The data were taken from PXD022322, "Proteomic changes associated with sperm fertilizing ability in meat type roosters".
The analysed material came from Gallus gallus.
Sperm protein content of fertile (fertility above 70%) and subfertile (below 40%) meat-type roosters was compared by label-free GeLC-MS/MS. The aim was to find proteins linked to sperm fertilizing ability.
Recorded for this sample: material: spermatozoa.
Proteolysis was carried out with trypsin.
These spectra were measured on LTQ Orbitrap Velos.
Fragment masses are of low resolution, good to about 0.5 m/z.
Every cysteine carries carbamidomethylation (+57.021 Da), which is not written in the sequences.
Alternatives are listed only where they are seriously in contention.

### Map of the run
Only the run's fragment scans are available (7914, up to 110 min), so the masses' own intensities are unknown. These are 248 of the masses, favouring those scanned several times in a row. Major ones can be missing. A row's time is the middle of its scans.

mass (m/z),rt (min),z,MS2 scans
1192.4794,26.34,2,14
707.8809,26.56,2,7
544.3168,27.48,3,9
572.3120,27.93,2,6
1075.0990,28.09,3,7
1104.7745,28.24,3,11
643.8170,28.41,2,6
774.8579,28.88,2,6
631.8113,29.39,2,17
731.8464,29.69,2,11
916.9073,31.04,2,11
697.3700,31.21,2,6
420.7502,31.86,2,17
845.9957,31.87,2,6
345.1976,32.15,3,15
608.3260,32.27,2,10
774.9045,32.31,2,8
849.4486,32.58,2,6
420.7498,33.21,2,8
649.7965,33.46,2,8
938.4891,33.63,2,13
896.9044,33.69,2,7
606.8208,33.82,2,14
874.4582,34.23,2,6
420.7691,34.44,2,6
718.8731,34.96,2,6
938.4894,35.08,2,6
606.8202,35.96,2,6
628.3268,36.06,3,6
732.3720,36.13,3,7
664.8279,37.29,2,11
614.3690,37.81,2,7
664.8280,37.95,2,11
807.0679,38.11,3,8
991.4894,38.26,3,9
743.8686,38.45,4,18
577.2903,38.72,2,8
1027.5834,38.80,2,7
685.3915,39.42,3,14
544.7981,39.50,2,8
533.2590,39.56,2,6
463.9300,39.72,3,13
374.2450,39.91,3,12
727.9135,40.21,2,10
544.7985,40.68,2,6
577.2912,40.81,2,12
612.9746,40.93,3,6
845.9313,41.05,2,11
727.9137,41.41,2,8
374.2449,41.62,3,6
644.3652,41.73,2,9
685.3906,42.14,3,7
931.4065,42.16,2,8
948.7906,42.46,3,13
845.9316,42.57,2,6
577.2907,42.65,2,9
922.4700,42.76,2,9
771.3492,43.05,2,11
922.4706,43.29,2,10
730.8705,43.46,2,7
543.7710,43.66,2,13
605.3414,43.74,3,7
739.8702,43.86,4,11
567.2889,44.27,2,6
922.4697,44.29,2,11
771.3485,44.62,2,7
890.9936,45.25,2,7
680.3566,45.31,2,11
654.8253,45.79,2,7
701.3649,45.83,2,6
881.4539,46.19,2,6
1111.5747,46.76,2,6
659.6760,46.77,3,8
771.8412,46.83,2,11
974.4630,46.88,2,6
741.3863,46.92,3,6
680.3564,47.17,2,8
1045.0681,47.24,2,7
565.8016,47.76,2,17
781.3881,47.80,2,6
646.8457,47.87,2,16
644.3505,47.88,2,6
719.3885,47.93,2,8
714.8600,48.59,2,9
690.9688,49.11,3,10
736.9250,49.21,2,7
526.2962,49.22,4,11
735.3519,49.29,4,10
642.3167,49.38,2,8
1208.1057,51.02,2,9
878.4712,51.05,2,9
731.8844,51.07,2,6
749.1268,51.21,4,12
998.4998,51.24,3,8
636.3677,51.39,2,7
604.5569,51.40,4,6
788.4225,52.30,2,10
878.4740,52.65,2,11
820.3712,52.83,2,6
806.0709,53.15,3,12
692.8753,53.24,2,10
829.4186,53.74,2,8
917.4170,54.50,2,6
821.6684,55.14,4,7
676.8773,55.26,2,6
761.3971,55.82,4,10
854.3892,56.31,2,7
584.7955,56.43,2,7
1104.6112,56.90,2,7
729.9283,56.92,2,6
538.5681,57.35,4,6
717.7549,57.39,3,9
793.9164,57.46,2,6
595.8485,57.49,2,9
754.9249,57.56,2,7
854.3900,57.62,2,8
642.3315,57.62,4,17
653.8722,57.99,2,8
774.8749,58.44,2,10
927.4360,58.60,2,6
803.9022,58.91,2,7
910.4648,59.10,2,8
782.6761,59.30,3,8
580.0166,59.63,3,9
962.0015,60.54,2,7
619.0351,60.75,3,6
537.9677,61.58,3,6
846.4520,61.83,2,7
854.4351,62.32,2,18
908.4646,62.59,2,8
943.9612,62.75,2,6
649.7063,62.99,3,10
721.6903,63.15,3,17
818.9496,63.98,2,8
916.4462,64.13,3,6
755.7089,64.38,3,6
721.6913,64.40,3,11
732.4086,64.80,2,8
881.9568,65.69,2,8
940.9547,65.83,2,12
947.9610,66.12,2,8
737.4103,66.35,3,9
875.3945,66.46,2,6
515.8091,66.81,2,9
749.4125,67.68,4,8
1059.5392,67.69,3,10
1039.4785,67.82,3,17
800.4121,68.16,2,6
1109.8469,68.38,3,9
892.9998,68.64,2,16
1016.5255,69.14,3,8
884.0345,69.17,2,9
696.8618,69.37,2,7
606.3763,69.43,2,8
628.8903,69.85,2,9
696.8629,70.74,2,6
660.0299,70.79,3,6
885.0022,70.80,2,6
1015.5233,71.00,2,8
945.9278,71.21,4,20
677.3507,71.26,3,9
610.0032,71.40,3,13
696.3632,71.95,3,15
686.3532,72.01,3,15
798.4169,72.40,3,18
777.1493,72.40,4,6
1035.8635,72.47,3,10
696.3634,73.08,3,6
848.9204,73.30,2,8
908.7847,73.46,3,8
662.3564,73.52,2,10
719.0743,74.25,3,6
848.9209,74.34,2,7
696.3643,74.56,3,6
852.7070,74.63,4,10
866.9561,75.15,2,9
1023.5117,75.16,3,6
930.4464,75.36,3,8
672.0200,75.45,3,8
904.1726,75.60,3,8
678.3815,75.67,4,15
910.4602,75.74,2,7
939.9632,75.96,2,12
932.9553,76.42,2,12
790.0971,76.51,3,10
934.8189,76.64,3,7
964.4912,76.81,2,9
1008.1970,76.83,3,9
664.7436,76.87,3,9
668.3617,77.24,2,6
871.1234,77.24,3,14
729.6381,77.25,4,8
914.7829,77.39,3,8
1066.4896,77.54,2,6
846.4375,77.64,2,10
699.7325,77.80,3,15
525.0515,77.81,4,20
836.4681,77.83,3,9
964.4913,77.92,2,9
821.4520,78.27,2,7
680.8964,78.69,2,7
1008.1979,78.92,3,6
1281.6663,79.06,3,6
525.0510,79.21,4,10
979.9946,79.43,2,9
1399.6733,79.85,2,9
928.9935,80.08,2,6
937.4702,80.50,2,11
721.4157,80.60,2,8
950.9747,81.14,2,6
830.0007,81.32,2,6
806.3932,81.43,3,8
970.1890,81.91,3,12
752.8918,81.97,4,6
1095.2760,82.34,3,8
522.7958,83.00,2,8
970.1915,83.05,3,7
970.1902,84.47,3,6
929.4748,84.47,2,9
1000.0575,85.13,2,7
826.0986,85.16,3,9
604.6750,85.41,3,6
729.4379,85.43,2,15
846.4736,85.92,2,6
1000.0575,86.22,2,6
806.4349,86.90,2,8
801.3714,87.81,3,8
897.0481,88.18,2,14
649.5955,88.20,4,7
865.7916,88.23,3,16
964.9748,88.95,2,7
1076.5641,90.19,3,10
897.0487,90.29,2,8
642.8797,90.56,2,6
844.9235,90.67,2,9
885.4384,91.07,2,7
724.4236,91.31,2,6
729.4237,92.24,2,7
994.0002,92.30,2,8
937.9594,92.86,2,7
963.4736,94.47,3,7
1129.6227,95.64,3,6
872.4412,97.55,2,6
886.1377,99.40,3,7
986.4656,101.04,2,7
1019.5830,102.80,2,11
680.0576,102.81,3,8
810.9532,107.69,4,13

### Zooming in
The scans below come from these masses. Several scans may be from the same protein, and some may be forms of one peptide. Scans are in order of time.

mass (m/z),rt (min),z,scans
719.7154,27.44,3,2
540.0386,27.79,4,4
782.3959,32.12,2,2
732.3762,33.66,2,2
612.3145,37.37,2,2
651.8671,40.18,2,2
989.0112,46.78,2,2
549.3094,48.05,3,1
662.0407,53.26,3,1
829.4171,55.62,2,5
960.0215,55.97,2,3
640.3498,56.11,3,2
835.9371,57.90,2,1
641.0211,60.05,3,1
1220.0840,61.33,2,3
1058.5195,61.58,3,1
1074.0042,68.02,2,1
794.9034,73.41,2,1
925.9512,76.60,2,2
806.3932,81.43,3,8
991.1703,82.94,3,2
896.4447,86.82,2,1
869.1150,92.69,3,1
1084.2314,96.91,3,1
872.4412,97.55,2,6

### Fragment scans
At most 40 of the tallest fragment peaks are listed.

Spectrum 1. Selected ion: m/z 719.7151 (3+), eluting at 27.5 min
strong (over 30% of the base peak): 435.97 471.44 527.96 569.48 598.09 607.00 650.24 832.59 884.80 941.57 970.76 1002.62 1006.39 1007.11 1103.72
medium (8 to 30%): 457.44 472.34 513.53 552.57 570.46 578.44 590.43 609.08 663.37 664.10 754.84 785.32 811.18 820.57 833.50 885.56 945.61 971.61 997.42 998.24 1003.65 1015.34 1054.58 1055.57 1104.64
Likeliest peptide: LNERHYGALTGLNKAETAAK - firm, 99%
Peak annotations:
  435.97 b7++
  471.44 b8++
  513.53 b4
  527.96 b9++
  552.57 y11++
  569.48 b10-H2O++
  578.44 b10++
  590.43 y6
  598.09 b11-H2O++
  607.00 b11++
  609.08 y12++
  663.37 b12++
  754.84 y15++
  811.18 b15-H2O++
  832.59 y8
  833.50 y8 13C
  884.80 b16++
  941.57 b8
  945.61 y9
  970.76 b18++
  1002.62 y10
  1003.65 y10 13C
  1006.39 b19++
  1054.58 b9
  1103.72 y11
  1104.64 y11 13C

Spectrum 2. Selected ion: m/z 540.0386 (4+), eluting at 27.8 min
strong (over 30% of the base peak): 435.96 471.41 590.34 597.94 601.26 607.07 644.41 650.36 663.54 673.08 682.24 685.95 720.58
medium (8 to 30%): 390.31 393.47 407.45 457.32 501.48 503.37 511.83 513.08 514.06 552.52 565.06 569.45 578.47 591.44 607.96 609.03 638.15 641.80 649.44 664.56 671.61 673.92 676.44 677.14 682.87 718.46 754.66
Same neutral mass as scan 1, in a different charge state and at about the same time. Shared peaks include that scan's b8++, b10++, b11++, b12++, y6, y11++, y12++ and y15++.
Likeliest peptide: LNERHYGALTGLNKAETAAK - firm, 99%
Peak annotations:
  390.31 y4
  407.45 b6++
  435.96 b7++
  471.41 b8++
  552.52 y11++
  578.47 b10++
  590.34 y6
  591.44 y6 13C
  601.26 y17+++
  607.07 b11++
  609.03 y12++
  644.41 y13++
  650.36 b5
  663.54 b12++
  673.08 y14++
  682.24 y19+++
  718.46 y7
  720.58 b13++
  754.66 y15++

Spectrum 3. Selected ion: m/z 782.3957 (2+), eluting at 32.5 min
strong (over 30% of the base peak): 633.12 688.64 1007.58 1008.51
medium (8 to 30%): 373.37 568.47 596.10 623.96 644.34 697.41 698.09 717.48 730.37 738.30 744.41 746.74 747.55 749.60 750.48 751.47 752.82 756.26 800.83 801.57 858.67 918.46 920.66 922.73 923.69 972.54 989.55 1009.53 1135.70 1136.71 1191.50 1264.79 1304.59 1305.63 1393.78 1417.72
Likeliest peptide: AVEEKSCNCLLLK - firm, 99%
Peak annotations:
  373.37 y3
  568.47 y9++
  633.12 y10++
  644.34 b6
  688.64 y11-H2O++
  697.41 y11++
  918.46 b8
  920.66 y7
  989.55 y8-H2O
  1007.58 y8
  1008.51 y8 13C
  1135.70 y9
  1136.71 y9 13C
  1191.50 b10
  1264.79 y10
  1304.59 b11
  1305.63 b11 13C
  1393.78 y11
  1417.72 b12

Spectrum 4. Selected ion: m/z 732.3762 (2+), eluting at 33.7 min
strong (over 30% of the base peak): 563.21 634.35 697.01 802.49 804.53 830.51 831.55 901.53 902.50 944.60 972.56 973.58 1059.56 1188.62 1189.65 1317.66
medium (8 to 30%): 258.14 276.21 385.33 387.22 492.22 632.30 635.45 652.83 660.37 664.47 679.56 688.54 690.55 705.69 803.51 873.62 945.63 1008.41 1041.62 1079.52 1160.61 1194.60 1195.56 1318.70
Likeliest peptide: IRDAGFGIAASEEK - firm, 99%
Peak annotations:
  258.14 y2-H2O
  276.21 y2
  385.33 b3
  387.22 y3-H2O
  492.22 y4
  563.21 y5
  632.30 a6
  634.35 y6
  635.45 y6 13C
  660.37 b6
  804.53 y8
  830.51 b8
  831.55 b8 13C
  901.53 b9
  902.50 b9 13C
  972.56 b10
  973.58 b10 13C
  1008.41 y10
  1041.62 b11-H2O
  1059.56 b11
  1079.52 y11
  1160.61 a12
  1188.62 b12
  1189.65 b12 13C
  1194.60 y12
  1195.56 y12 13C
  1317.66 b13
  1318.70 b13 13C

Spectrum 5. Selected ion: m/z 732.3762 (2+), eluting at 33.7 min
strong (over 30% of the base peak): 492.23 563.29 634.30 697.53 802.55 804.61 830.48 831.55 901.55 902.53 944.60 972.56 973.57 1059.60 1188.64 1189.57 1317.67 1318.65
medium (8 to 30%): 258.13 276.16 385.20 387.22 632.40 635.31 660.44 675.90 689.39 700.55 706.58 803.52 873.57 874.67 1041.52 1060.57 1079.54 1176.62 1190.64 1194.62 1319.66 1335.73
The same precursor as scan 4 and at about the same time. Shared peaks include that scan's b13, y2, y4, y5, y6, y8, y11 and y12.
Likeliest peptide: IRDAGFGIAASEEK - firm, 99%
Peak annotations:
  258.13 y2-H2O
  276.16 y2
  385.20 b3
  387.22 y3-H2O
  492.23 y4
  563.29 y5
  632.40 a6
  634.30 y6
  635.31 y6 13C
  660.44 b6
  675.90 y13++
  689.39 a7
  804.61 y8
  830.48 b8
  831.55 b8 13C
  873.57 a9
  901.55 b9
  902.53 b9 13C
  972.56 b10
  973.57 b10 13C
  1041.52 b11-H2O
  1059.60 b11
  1060.57 b11 13C
  1079.54 y11
  1176.62 y12-H2O
  1188.64 b12
  1189.57 b12 13C
  1194.62 y12
  1317.67 b13
  1318.65 b13 13C

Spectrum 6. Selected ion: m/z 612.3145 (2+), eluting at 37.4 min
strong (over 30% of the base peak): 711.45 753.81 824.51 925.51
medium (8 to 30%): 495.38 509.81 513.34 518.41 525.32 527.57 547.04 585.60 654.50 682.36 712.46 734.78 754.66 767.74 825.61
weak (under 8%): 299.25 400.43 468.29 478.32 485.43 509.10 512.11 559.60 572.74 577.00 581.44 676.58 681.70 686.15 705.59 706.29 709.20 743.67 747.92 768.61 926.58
Likeliest peptide: LGQTLGEGSFSK - firm, 99%
Peak annotations:
  299.25 b3
  468.29 y4
  485.43 a5
  495.38 b5-H2O
  513.34 b5
  518.41 y10-H2O++
  525.32 y5
  527.57 y10++
  547.04 y11-H2O++
  654.50 y6
  682.36 b7-NH3
  711.45 y7
  712.46 y7 13C
  824.51 y8
  825.61 y8 13C
  925.51 y9
  926.58 y9 13C

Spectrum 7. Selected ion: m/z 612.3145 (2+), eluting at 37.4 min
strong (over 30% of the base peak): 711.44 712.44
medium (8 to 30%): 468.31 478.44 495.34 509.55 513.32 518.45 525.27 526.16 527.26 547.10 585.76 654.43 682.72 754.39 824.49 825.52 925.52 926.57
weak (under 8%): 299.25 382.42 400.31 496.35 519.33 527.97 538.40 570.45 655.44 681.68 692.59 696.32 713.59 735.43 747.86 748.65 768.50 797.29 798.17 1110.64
The same precursor as scan 6 and at about the same time. Shared peaks include that scan's b5, y4, y5, y6, y7, y8, y9 and y10++.
Likeliest peptide: LGQTLGEGSFSK - firm, 99%
Peak annotations:
  299.25 b3
  382.42 b4-H2O
  400.31 b4
  468.31 y4
  495.34 b5-H2O
  513.32 b5
  518.45 y10-H2O++
  525.27 y5
  526.16 y5 13C
  527.26 y10++
  570.45 b6
  654.43 y6
  711.44 y7
  712.44 y7 13C
  824.49 y8
  925.52 y9
  926.57 y9 13C
  1110.64 y11

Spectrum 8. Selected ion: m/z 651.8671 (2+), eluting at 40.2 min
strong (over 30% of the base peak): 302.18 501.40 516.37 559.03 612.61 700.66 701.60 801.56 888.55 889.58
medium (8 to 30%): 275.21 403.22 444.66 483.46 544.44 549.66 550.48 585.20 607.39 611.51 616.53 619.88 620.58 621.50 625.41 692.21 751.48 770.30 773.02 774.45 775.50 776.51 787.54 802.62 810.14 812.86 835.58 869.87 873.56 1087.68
Likeliest peptide: ADDLSTAILKQK - firm, 99%
Peak annotations:
  275.21 y2
  302.18 b3
  403.22 y3
  501.40 y9++
  516.37 y4
  559.03 y10++
  585.20 b6-H2O
  611.51 y5-H2O
  616.53 y11++
  700.66 y6
  787.54 b8
  801.56 y7
  802.62 y7 13C
  888.55 y8
  889.58 y8 13C

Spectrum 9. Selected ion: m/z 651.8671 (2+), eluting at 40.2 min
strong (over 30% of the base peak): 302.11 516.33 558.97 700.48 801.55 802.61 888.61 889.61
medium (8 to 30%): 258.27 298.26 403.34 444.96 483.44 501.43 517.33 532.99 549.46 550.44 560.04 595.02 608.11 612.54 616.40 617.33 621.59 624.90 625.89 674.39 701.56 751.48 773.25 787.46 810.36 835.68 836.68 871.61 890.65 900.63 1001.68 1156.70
Same precursor as scan 8 and at about the same time. Shared peaks include scan 8's y3, y4, y6, y7, y8, y9++, y10++ and y11++.
Likeliest peptide: ADDLSTAILKQK - firm, 99%
Peak annotations:
  258.27 y2-NH3
  302.11 b3
  403.34 y3
  444.96 y8++
  501.43 y9++
  516.33 y4
  517.33 y4 13C
  558.97 y10++
  612.54 y5-NH3
  616.40 y11++
  674.39 b7
  700.48 y6
  701.56 y6 13C
  787.46 b8
  801.55 y7
  871.61 y8-NH3
  888.61 y8
  889.61 y8 13C
  900.63 b9
  1001.68 y9
  1156.70 b11

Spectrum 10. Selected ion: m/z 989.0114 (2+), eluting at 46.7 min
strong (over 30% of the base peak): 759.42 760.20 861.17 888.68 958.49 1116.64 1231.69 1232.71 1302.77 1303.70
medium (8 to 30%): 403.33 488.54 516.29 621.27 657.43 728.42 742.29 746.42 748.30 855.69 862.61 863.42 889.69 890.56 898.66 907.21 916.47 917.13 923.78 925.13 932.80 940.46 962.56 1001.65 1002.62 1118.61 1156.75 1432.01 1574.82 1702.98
Relative to scan 8, the neutral mass is about 674.29 Da heavier. Shared peaks include scan 8's y3, y4 and y8.
Likeliest peptide: [+42.0106]-ASGSDSKADDLSTAILKQK - firm, 98%
Peak annotations:
  403.33 y3
  516.29 y4
  657.43 b7-H2O
  728.42 b8-H2O
  746.42 b8
  759.42 y14++
  888.68 y8
  889.69 y8 13C
  923.78 y18-H2O++
  932.80 y18++
  958.49 b10-H2O
  1001.65 y9
  1002.62 y9 13C
  1116.64 y10
  1231.69 y11
  1232.71 y11 13C
  1302.77 y12
  1303.70 y12 13C
  1574.82 b16
  1702.98 b17 or y16-NH3

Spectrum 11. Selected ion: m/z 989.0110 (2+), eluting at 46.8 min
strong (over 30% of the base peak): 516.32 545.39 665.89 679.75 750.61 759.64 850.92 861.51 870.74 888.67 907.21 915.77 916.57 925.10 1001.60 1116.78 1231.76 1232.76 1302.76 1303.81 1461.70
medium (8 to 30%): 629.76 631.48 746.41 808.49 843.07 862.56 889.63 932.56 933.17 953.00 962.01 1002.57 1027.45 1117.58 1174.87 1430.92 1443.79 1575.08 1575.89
The same precursor as scan 10 and at about the same time. Shared peaks include that scan's y4, y8, y9, y10, y11, y12, y14++ and y18++.
Likeliest peptide: [+42.0106]-ASGSDSKADDLSTAILKQK - firm, 99%
Peak annotations:
  516.32 y4
  545.39 b11++
  629.76 y5
  746.41 b8
  759.64 y14++
  861.51 b9
  862.56 b9 13C
  888.67 y8
  889.63 y8 13C
  932.56 y18++
  1001.60 y9
  1002.57 y9 13C
  1116.78 y10
  1231.76 y11
  1232.76 y11 13C
  1302.76 y12
  1303.81 y12 13C
  1430.92 y13
  1443.79 b15-H2O
  1461.70 b15

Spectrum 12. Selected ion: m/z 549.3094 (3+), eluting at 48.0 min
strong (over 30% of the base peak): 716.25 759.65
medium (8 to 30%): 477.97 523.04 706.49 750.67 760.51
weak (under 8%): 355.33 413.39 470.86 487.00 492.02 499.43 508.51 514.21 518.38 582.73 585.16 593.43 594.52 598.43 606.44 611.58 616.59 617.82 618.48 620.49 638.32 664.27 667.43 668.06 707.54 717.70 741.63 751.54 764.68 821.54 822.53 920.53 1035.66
Likeliest peptide: KSPVAKDVDLDFLAK - firm, 99%
Peak annotations:
  470.86 b9++
  477.97 y13+++
  611.58 b6
  617.82 y11++
  667.43 y12++
  706.49 y6
  707.54 y6 13C
  716.25 y13++
  750.67 b14++ or y14-H2O++
  759.65 y14++
  821.54 y7
  822.53 y7 13C
  920.53 y8

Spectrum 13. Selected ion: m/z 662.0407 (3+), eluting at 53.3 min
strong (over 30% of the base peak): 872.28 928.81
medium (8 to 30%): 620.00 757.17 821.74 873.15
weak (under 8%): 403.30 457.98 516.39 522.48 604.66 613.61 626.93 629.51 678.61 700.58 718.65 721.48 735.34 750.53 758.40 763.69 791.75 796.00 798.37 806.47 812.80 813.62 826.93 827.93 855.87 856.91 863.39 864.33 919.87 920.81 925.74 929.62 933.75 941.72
Likeliest peptide: KITELVQEEREILAGQK - firm, 99%
Peak annotations:
  403.30 y4
  457.98 y8++
  516.39 y5
  522.48 y9++
  629.51 y6
  678.61 b11++
  700.58 y12++
  757.17 y13++
  821.74 y14++
  872.28 y15++
  928.81 y16++

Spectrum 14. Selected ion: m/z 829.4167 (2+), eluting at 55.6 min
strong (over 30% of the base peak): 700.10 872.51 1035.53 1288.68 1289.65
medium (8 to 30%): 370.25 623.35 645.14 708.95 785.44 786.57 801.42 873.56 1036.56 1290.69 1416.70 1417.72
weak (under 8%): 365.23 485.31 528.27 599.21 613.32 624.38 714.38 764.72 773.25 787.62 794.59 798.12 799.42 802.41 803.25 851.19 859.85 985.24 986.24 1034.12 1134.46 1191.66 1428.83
Likeliest peptide: IQQPGVYASTQYFR - firm, 99%
Peak annotations:
  370.25 b3
  485.31 y3
  613.32 y4
  623.35 b6
  624.38 b6 13C
  645.14 y11++
  700.10 y12-H2O++
  708.95 y12++
  714.38 y5
  786.57 b7
  787.62 b7 13C
  801.42 y6
  802.41 y6 13C
  872.51 y7
  873.56 y7 13C
  1035.53 y8
  1036.56 y8 13C
  1134.46 y9
  1191.66 y10
  1288.68 y11
  1289.65 y11 13C
  1416.70 y12
  1417.72 y12 13C

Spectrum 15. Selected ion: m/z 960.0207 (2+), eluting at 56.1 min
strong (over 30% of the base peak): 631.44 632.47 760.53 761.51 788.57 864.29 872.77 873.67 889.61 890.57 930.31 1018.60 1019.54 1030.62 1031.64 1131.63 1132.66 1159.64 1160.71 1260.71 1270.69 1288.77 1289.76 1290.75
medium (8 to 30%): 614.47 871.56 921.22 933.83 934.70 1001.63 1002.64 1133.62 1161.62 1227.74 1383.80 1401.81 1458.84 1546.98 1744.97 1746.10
Likeliest peptide: YNQLLRIEEELGSKAR - firm, 99%
Peak annotations:
  614.47 y6-NH3 or b5-H2O
  631.44 y6
  760.53 y7
  761.51 y7 13C
  788.57 b6
  871.56 y8-H2O
  889.61 y8
  890.57 y8 13C
  1001.63 y9-NH3
  1002.64 a8
  1018.60 y9
  1019.54 y9 13C
  1030.62 b8
  1031.64 b8 13C
  1131.63 y10
  1132.66 y10 13C
  1159.64 b9
  1160.71 b9 13C
  1270.69 b10-H2O
  1288.77 b10
  1289.76 b10 13C
  1383.80 b11-H2O or y12-NH3
  1401.81 b11
  1458.84 b12
  1744.97 b15
  1746.10 b15 13C

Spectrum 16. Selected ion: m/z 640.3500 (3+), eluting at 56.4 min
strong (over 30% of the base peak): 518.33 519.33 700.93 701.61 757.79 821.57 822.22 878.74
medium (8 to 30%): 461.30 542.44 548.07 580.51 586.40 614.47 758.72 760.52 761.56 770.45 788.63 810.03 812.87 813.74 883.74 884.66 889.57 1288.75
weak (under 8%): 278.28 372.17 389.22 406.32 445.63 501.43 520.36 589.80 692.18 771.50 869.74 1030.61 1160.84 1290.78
Same neutral mass as scan 15, in a different charge state and at about the same time. Recurring here: that scan's b6, b8, b10, y7 and y8.
Likeliest peptide: YNQLLRIEEELGSKAR - firm, 99%
Peak annotations:
  278.28 b2
  389.22 b3-NH3
  406.32 b3
  445.63 y8++
  461.30 y4
  518.33 y5
  548.07 y14+++
  580.51 b9++
  586.40 y15+++
  614.47 y6-NH3 or b5-H2O
  692.18 y12-H2O++
  700.93 y12++
  701.61 b11++
  757.79 y13++
  760.52 y7
  761.56 y7 13C
  770.45 b6-H2O
  788.63 b6
  821.57 y14++
  869.74 y15-H2O++
  878.74 y15++
  884.66 b7-NH3
  889.57 y8
  1030.61 b8
  1288.75 b10

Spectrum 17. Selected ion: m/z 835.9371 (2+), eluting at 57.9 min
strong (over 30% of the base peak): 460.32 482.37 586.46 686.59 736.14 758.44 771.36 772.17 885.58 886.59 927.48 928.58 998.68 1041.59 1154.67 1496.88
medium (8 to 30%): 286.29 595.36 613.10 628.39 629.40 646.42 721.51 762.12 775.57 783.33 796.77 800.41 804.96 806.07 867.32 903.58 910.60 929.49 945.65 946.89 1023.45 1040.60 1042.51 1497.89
Likeliest peptide: EAVAEILGIEADRER - firm, 99%
Peak annotations:
  286.29 y2-H2O
  460.32 y3
  482.37 b5-H2O
  586.46 y10++
  595.36 b6-H2O
  613.10 b6
  628.39 y5-H2O
  646.42 y5
  686.59 y12++
  736.14 y13++
  758.44 y6-NH3
  771.36 y14++
  775.57 y6
  783.33 b8
  945.65 y8
  1040.60 y9-H2O
  1496.88 b14
  1497.89 b14 13C

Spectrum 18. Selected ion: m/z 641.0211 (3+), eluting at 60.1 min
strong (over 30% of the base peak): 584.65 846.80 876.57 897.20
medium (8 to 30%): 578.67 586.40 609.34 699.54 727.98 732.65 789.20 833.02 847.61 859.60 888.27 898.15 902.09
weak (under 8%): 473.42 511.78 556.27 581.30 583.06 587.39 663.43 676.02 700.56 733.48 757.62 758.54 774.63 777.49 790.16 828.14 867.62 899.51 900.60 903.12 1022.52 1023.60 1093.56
Likeliest peptide: KTDIIADAAYCILTKPK - firm, 99%
Peak annotations:
  473.42 y4
  511.78 y8++
  583.06 y10++
  586.40 y5
  587.39 y5 13C
  676.02 y12++
  699.54 y6
  700.56 y6 13C
  732.65 y13++
  789.20 y14++
  846.80 y15++
  859.60 y7
  888.27 b16++ or y16-H2O++
  897.20 y16++
  899.51 b9
  900.60 b9 13C
  1022.52 y8
  1023.60 y8 13C
  1093.56 y9

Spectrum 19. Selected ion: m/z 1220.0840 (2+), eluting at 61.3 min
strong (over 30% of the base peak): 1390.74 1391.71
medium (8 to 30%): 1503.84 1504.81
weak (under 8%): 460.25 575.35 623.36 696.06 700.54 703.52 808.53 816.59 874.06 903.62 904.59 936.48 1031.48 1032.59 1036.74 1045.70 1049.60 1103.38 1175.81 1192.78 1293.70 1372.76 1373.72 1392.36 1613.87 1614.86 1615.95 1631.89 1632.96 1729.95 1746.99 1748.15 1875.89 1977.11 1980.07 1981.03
Likeliest peptide: YADLTEDQLPTCESLKDTIAR - firm, 99%
Peak annotations:
  460.25 y4
  575.35 y5
  696.06 y12++
  703.52 y6
  808.53 b7
  816.59 y7
  874.06 y15++
  903.62 y8
  904.59 y8 13C
  936.48 b8
  1031.48 b9-H2O
  1036.74 y18-H2O++
  1045.70 y18++
  1049.60 b9
  1103.38 y19++
  1192.78 y10
  1293.70 y11
  1372.76 y12-H2O
  1390.74 y12
  1391.71 y12 13C
  1503.84 y13
  1504.81 y13 13C
  1613.87 y14-H2O
  1614.86 y14-NH3
  1615.95 y14-NH3 13C
  1631.89 y14
  1632.96 y14 13C
  1729.95 y15-NH3
  1746.99 y15
  1748.15 y15 13C
  1875.89 y16
  1980.07 b17
  1981.03 b17 13C

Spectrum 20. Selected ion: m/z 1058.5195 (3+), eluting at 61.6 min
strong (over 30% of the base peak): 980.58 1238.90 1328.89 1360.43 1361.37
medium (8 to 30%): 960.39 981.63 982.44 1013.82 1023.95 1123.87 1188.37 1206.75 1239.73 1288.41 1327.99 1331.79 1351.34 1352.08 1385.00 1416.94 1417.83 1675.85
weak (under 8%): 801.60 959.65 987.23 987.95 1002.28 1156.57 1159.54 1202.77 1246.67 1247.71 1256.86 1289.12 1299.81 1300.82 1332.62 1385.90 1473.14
Likeliest peptide: VNQIGSVTESLQACKLAQSN[+0.9840]GWGVM[+15.9949]VSHR - good, 85%
Peak annotations:
  801.60 y7
  959.65 y17++
  1023.95 y18++
  1123.87 y20++
  1159.54 y10
  1188.37 y21++
  1206.75 b23-H2O++
  1238.90 y22++
  1246.67 y11
  1288.41 y23++
  1331.79 y24++
  1351.34 y25-H2O++
  1360.43 y25++
  1416.94 y26++

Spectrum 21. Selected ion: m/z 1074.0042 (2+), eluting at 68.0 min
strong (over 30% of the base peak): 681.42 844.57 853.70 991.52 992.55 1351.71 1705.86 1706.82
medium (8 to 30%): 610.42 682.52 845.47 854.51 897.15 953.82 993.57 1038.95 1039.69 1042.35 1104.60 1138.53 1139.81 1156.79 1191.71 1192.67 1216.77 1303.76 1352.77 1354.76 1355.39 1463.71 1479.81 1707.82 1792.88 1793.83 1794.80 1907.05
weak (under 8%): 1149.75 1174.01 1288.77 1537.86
Likeliest peptide: LQLSPEQCSIFYADQYGK - firm, 99%
Peak annotations:
  610.42 y5
  681.42 y6
  682.52 y6 13C
  844.57 y7
  845.47 y7 13C
  853.70 y14++
  897.15 y15++
  953.82 y16++
  991.52 y8
  992.55 y8 13C
  1104.60 y9
  1156.79 b10
  1191.71 y10
  1192.67 y10 13C
  1303.76 b11
  1351.71 y11
  1352.77 y11 13C
  1479.81 y12
  1537.86 b13
  1705.86 y14
  1706.82 y14 13C
  1792.88 y15
  1793.83 y15 13C

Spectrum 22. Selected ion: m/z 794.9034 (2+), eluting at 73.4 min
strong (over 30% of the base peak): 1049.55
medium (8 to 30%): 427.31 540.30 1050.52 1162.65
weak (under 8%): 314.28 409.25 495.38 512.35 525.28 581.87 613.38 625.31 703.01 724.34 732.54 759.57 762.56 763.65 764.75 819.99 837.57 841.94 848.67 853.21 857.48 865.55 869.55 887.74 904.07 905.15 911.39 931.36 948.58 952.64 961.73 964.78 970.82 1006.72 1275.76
Likeliest peptide: ALEILPDLVCCSAK - firm, 99%
Peak annotations:
  314.28 b3
  409.25 b4-H2O
  427.31 b4
  512.35 a5
  525.28 y9++
  540.30 b5
  581.87 y10++
  625.31 y5
  703.01 y12++
  724.34 y6
  759.57 y13++
  865.55 b8
  952.64 y8
  964.78 b9
  1049.55 y9
  1050.52 y9 13C
  1162.65 y10
  1275.76 y11

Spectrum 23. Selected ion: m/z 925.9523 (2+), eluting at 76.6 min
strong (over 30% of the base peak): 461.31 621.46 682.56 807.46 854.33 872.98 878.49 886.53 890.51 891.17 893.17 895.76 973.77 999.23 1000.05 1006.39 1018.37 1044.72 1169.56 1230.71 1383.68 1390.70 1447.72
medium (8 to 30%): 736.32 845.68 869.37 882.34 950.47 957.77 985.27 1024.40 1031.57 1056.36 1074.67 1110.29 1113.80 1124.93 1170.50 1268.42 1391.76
Likeliest peptide: GVVVIDVYQAWCGPCK - firm, 99%
Peak annotations:
  461.31 y4
  621.46 y5
  682.56 b7
  807.46 y6
  845.68 b8
  878.49 y7
  973.77 b9
  1006.39 y8
  1044.72 b10
  1169.56 y9
  1170.50 y9 13C
  1230.71 b11
  1268.42 y10
  1383.68 y11
  1390.70 b12
  1391.76 b12 13C
  1447.72 b13

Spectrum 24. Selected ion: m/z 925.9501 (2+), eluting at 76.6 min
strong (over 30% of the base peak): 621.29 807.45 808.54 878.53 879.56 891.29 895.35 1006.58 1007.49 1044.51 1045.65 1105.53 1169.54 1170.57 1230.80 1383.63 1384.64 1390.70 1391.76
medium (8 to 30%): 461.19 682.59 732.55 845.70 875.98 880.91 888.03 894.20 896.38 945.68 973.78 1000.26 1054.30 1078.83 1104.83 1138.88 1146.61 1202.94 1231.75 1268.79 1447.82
Same precursor as scan 23 and at about the same time. The peaks in common include scan 23's y4, y5, y6, y7, y8, y9, y10 and y11.
Likeliest peptide: GVVVIDVYQAWCGPCK - firm, 99%
Peak annotations:
  461.19 y4
  621.29 y5
  682.59 b7
  807.45 y6
  808.54 y6 13C
  845.70 b8
  878.53 y7
  879.56 y7 13C
  945.68 a9
  973.78 b9
  1006.58 y8
  1007.49 y8 13C
  1044.51 b10
  1045.65 b10 13C
  1169.54 y9
  1170.57 y9 13C
  1230.80 b11
  1231.75 b11 13C
  1268.79 y10
  1383.63 y11
  1384.64 y11 13C
  1390.70 b12
  1391.76 b12 13C
  1447.82 b13

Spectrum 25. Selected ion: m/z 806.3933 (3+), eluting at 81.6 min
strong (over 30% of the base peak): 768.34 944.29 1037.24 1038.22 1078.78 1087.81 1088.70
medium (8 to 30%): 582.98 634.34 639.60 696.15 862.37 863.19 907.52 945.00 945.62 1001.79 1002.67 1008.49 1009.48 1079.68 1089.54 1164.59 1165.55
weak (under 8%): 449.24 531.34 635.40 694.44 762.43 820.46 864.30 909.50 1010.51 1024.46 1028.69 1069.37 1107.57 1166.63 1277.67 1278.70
Likeliest peptide: DKTADYFWLIGVTSWGKGCGR - firm, 99%
Peak annotations:
  449.24 y4
  531.34 b5
  582.98 y11++
  634.34 y6
  635.40 y6 13C
  639.60 y12++
  694.44 b6
  696.15 y13++
  768.34 y20+++
  820.46 y7
  862.37 y15++
  907.52 y8
  944.29 y16++
  1001.79 y17++
  1008.49 y9
  1037.24 y18++
  1078.78 y19-H2O++
  1087.81 y19++
  1107.57 y10
  1164.59 y11
  1165.55 y11 13C
  1277.67 y12

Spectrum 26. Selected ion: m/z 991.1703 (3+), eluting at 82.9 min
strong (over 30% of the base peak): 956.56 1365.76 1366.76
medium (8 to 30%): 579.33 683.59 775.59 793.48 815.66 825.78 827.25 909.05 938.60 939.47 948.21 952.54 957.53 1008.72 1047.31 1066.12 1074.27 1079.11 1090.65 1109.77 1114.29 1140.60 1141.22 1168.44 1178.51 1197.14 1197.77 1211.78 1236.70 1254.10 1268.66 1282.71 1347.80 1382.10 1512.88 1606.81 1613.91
Likeliest peptide: HAGAEILTYPSAFTFPTGSAHWEVLLR - firm, 99%
Peak annotations:
  579.33 b6
  683.59 y12++
  793.48 b8
  815.66 y6
  938.60 b9-H2O
  939.47 b9-H2O 13C
  952.54 y7
  956.56 b9
  957.53 b9 13C
  1008.72 y18++
  1079.11 b21++
  1140.60 b11 or y20++
  1197.14 y21++
  1211.78 b12
  1236.70 b23++
  1254.10 y22++
  1268.66 y11
  1347.80 y12-H2O
  1365.76 y12
  1366.76 y12 13C
  1382.10 y25++
  1512.88 y13
  1606.81 b15
  1613.91 y14

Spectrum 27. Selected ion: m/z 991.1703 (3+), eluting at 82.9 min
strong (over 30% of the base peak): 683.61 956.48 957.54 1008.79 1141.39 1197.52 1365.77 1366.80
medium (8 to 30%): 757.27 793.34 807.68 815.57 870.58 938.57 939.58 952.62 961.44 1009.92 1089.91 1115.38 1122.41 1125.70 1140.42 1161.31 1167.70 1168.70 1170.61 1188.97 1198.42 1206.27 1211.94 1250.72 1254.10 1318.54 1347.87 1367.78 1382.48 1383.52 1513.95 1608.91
The same precursor as scan 26 and at about the same time. The peaks in common include that scan's y6, y7, y12, y12++, y18++, y21++, y22++ and y25++.
Likeliest peptide: HAGAEILTYPSAFTFPTGSAHWEVLLR - firm, 99%
Peak annotations:
  683.61 y12++
  757.27 y13++
  793.34 b8
  807.68 y14++
  815.57 y6
  938.57 b9-H2O
  939.58 b9-H2O 13C
  952.62 y7
  956.48 b9
  957.54 b9 13C
  1008.79 y18++
  1089.91 y19++
  1140.42 b11 or y20++
  1167.70 y10
  1197.52 y21++
  1250.72 y11-H2O
  1254.10 y22++
  1318.54 y23++
  1365.77 y12
  1366.80 y12 13C
  1382.48 y25++

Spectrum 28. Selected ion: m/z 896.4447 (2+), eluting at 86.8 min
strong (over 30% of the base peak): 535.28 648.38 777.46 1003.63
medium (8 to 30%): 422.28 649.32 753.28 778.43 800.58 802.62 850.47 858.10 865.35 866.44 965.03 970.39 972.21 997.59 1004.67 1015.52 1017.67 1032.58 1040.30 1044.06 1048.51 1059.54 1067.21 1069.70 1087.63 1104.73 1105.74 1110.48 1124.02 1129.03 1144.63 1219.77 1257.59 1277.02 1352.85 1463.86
Likeliest peptide: GLGTDEDTLIEIICSR - firm, 99%
Peak annotations:
  422.28 y3
  535.28 y4
  648.38 y5
  649.32 y5 13C
  777.46 y6
  778.43 y6 13C
  802.62 y14-H2O++
  997.59 b10-H2O
  1003.63 y8
  1004.67 y8 13C
  1015.52 b10
  1087.63 y9-NH3
  1104.73 y9
  1105.74 y9 13C
  1144.63 b11
  1219.77 y10
  1257.59 b12
  1352.85 b13-H2O
  1463.86 y12

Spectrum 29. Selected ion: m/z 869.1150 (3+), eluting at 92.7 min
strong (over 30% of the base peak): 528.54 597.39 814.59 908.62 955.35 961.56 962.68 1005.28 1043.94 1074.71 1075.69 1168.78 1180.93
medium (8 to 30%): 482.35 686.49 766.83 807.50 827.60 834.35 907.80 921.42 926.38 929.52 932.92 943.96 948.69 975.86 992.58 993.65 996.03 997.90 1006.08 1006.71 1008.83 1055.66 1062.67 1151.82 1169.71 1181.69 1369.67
Likeliest peptide: IRPDDPVDFLAEYLFKNNPDVK - good, 90%
Peak annotations:
  482.35 b4
  528.54 b9++
  597.39 b5
  686.49 y6
  766.83 b13++
  814.59 y7
  908.62 b8
  961.56 y8
  962.68 y8 13C
  1005.28 y17++
  1008.83 b17-H2O++
  1055.66 b9
  1062.67 y18++
  1074.71 y9
  1075.69 y9 13C
  1168.78 y20++ or b10
  1180.93 b20++

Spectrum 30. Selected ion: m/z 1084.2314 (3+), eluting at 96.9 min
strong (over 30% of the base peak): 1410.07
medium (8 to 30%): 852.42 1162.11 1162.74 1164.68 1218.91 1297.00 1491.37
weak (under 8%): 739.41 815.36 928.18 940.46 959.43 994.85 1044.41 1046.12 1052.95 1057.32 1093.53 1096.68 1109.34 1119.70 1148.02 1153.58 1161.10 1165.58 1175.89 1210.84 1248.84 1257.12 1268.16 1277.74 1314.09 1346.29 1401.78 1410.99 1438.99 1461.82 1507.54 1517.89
Likeliest peptide: GVLYPEGVLPLPEHCQALIAQLLNYSAER - firm, 99%
Peak annotations:
  739.41 y6
  815.36 b8
  852.42 y7
  1057.32 y18++
  1093.53 y9
  1162.11 y20++
  1164.68 y10
  1165.58 y10 13C
  1218.91 y21++
  1268.16 y22++
  1277.74 y11
  1297.00 y23++
  1410.07 y25++
  1438.99 b26++
  1461.82 y13
  1491.37 y26++

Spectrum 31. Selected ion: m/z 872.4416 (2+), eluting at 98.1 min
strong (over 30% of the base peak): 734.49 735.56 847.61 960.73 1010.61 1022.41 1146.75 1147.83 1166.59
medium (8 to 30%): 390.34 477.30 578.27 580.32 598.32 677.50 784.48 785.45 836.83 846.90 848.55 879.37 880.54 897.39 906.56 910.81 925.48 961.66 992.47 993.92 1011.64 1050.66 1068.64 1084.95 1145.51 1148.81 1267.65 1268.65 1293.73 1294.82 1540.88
Likeliest peptide: TADYFWLIGVTSWGK - firm, 99%
Peak annotations:
  390.34 y3
  477.30 y4
  578.27 y5
  580.32 b5-H2O
  598.32 b5
  677.50 y6
  734.49 y7
  735.56 y7 13C
  784.48 b6
  847.61 y8
  848.55 y8 13C
  897.39 b7
  960.73 y9
  961.66 y9 13C
  1010.61 b8
  1011.64 b8 13C
  1146.75 y10
  1147.83 y10 13C
  1166.59 b10
  1267.65 b11
  1268.65 b11 13C
  1293.73 y11
  1540.88 b13

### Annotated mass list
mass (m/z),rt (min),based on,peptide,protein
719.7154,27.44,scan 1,LNERHYGALTGLNKAETAAK,PGAM1
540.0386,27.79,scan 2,LNERHYGALTGLNKAETAAK,PGAM1
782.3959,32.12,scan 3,AVEEKSCNCLLLK,ENO1
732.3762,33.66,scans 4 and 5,IRDAGFGIAASEEK,NME8
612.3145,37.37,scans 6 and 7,LGQTLGEGSFSK,TSSK6
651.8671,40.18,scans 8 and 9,ADDLSTAILKQK,Transitional endoplasmic reticulum ATPase (A0A1D5NTY5)
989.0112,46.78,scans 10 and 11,[+42.0106]-ASGSDSKADDLSTAILKQK,Transitional endoplasmic reticulum ATPase (A0A1D5NTY5)
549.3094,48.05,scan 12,KSPVAKDVDLDFLAK,Transitional endoplasmic reticulum ATPase (A0A1D5NTY5)
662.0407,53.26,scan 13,KITELVQEEREILAGQK,NME8
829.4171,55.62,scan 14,IQQPGVYASTQYFR,ACR
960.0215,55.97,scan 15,YNQLLRIEEELGSKAR,ENO1
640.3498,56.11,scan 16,YNQLLRIEEELGSKAR,ENO1
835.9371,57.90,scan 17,EAVAEILGIEADRER,TSN
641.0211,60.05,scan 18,KTDIIADAAYCILTKPK,HSDL2
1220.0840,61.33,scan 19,YADLTEDQLPTCESLKDTIAR,PGAM1
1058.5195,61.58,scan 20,VNQIGSVTESLQACKLAQSN[+0.9840]GWGVM[+15.9949]VSHR,ENO1
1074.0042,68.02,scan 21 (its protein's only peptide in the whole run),LQLSPEQCSIFYADQYGK,NME5 (rests on one peptide)
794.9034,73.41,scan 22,ALEILPDLVCCSAK,CCT8
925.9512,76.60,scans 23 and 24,GVVVIDVYQAWCGPCK,NME8
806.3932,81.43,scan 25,DKTADYFWLIGVTSWGKGCGR,ACR
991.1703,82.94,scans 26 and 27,HAGAEILTYPSAFTFPTGSAHWEVLLR,Deaminated glutathione amidase (A0A8V1AH26)
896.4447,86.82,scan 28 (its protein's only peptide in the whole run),GLGTDEDTLIEIICSR,ANXA2 (rests on one peptide)
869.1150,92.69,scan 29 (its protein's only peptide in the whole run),IRPDDPVDFLAEYLFKNNPDVK,AK7 (rests on one peptide)
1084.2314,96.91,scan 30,GVLYPEGVLPLPEHCQALIAQLLNYSAER,TSSK6
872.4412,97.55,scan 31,TADYFWLIGVTSWGK,ACR

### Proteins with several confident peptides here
- Scans 1, 2 and 19: 2 peptides of Phosphoglycerate mutase 1 (PGAM1, Q5ZLN1). These scans cover residues 87-106 and 142-162 of its 254 residues.
- Scans 3, 15, 16 and 20: 3 peptides of Alpha-enolase (ENO1, P51913). These scans cover residues 331-372 and 407-422 of its 434 residues.
- Scans 4, 5, 13, 23 and 24: 3 peptides of NME/NM23 family member 8 (NME8, A0A1D5PUV4). These scans cover residues 28-43, 109-125 and 181-194 of its 579 residues.
- Scans 6, 7 and 30: 2 peptides of Testis-specific serine/threonine-protein kinase 6 (TSSK6, A0A8V0YTI1). These scans cover residues 18-29 and 232-260 of its 277 residues.
- Scans 8, 9, 10, 11 and 12: 3 peptides of Transitional endoplasmic reticulum ATPase (LOC430766, A0A1D5NTY5). These scans cover residues 2-20 and 663-677 of its 806 residues.
- Scans 14, 25 and 31: 3 peptides of Acrosin (ACR, A0A1D5NYZ9). These scans cover residues 252-286 of its 354 residues.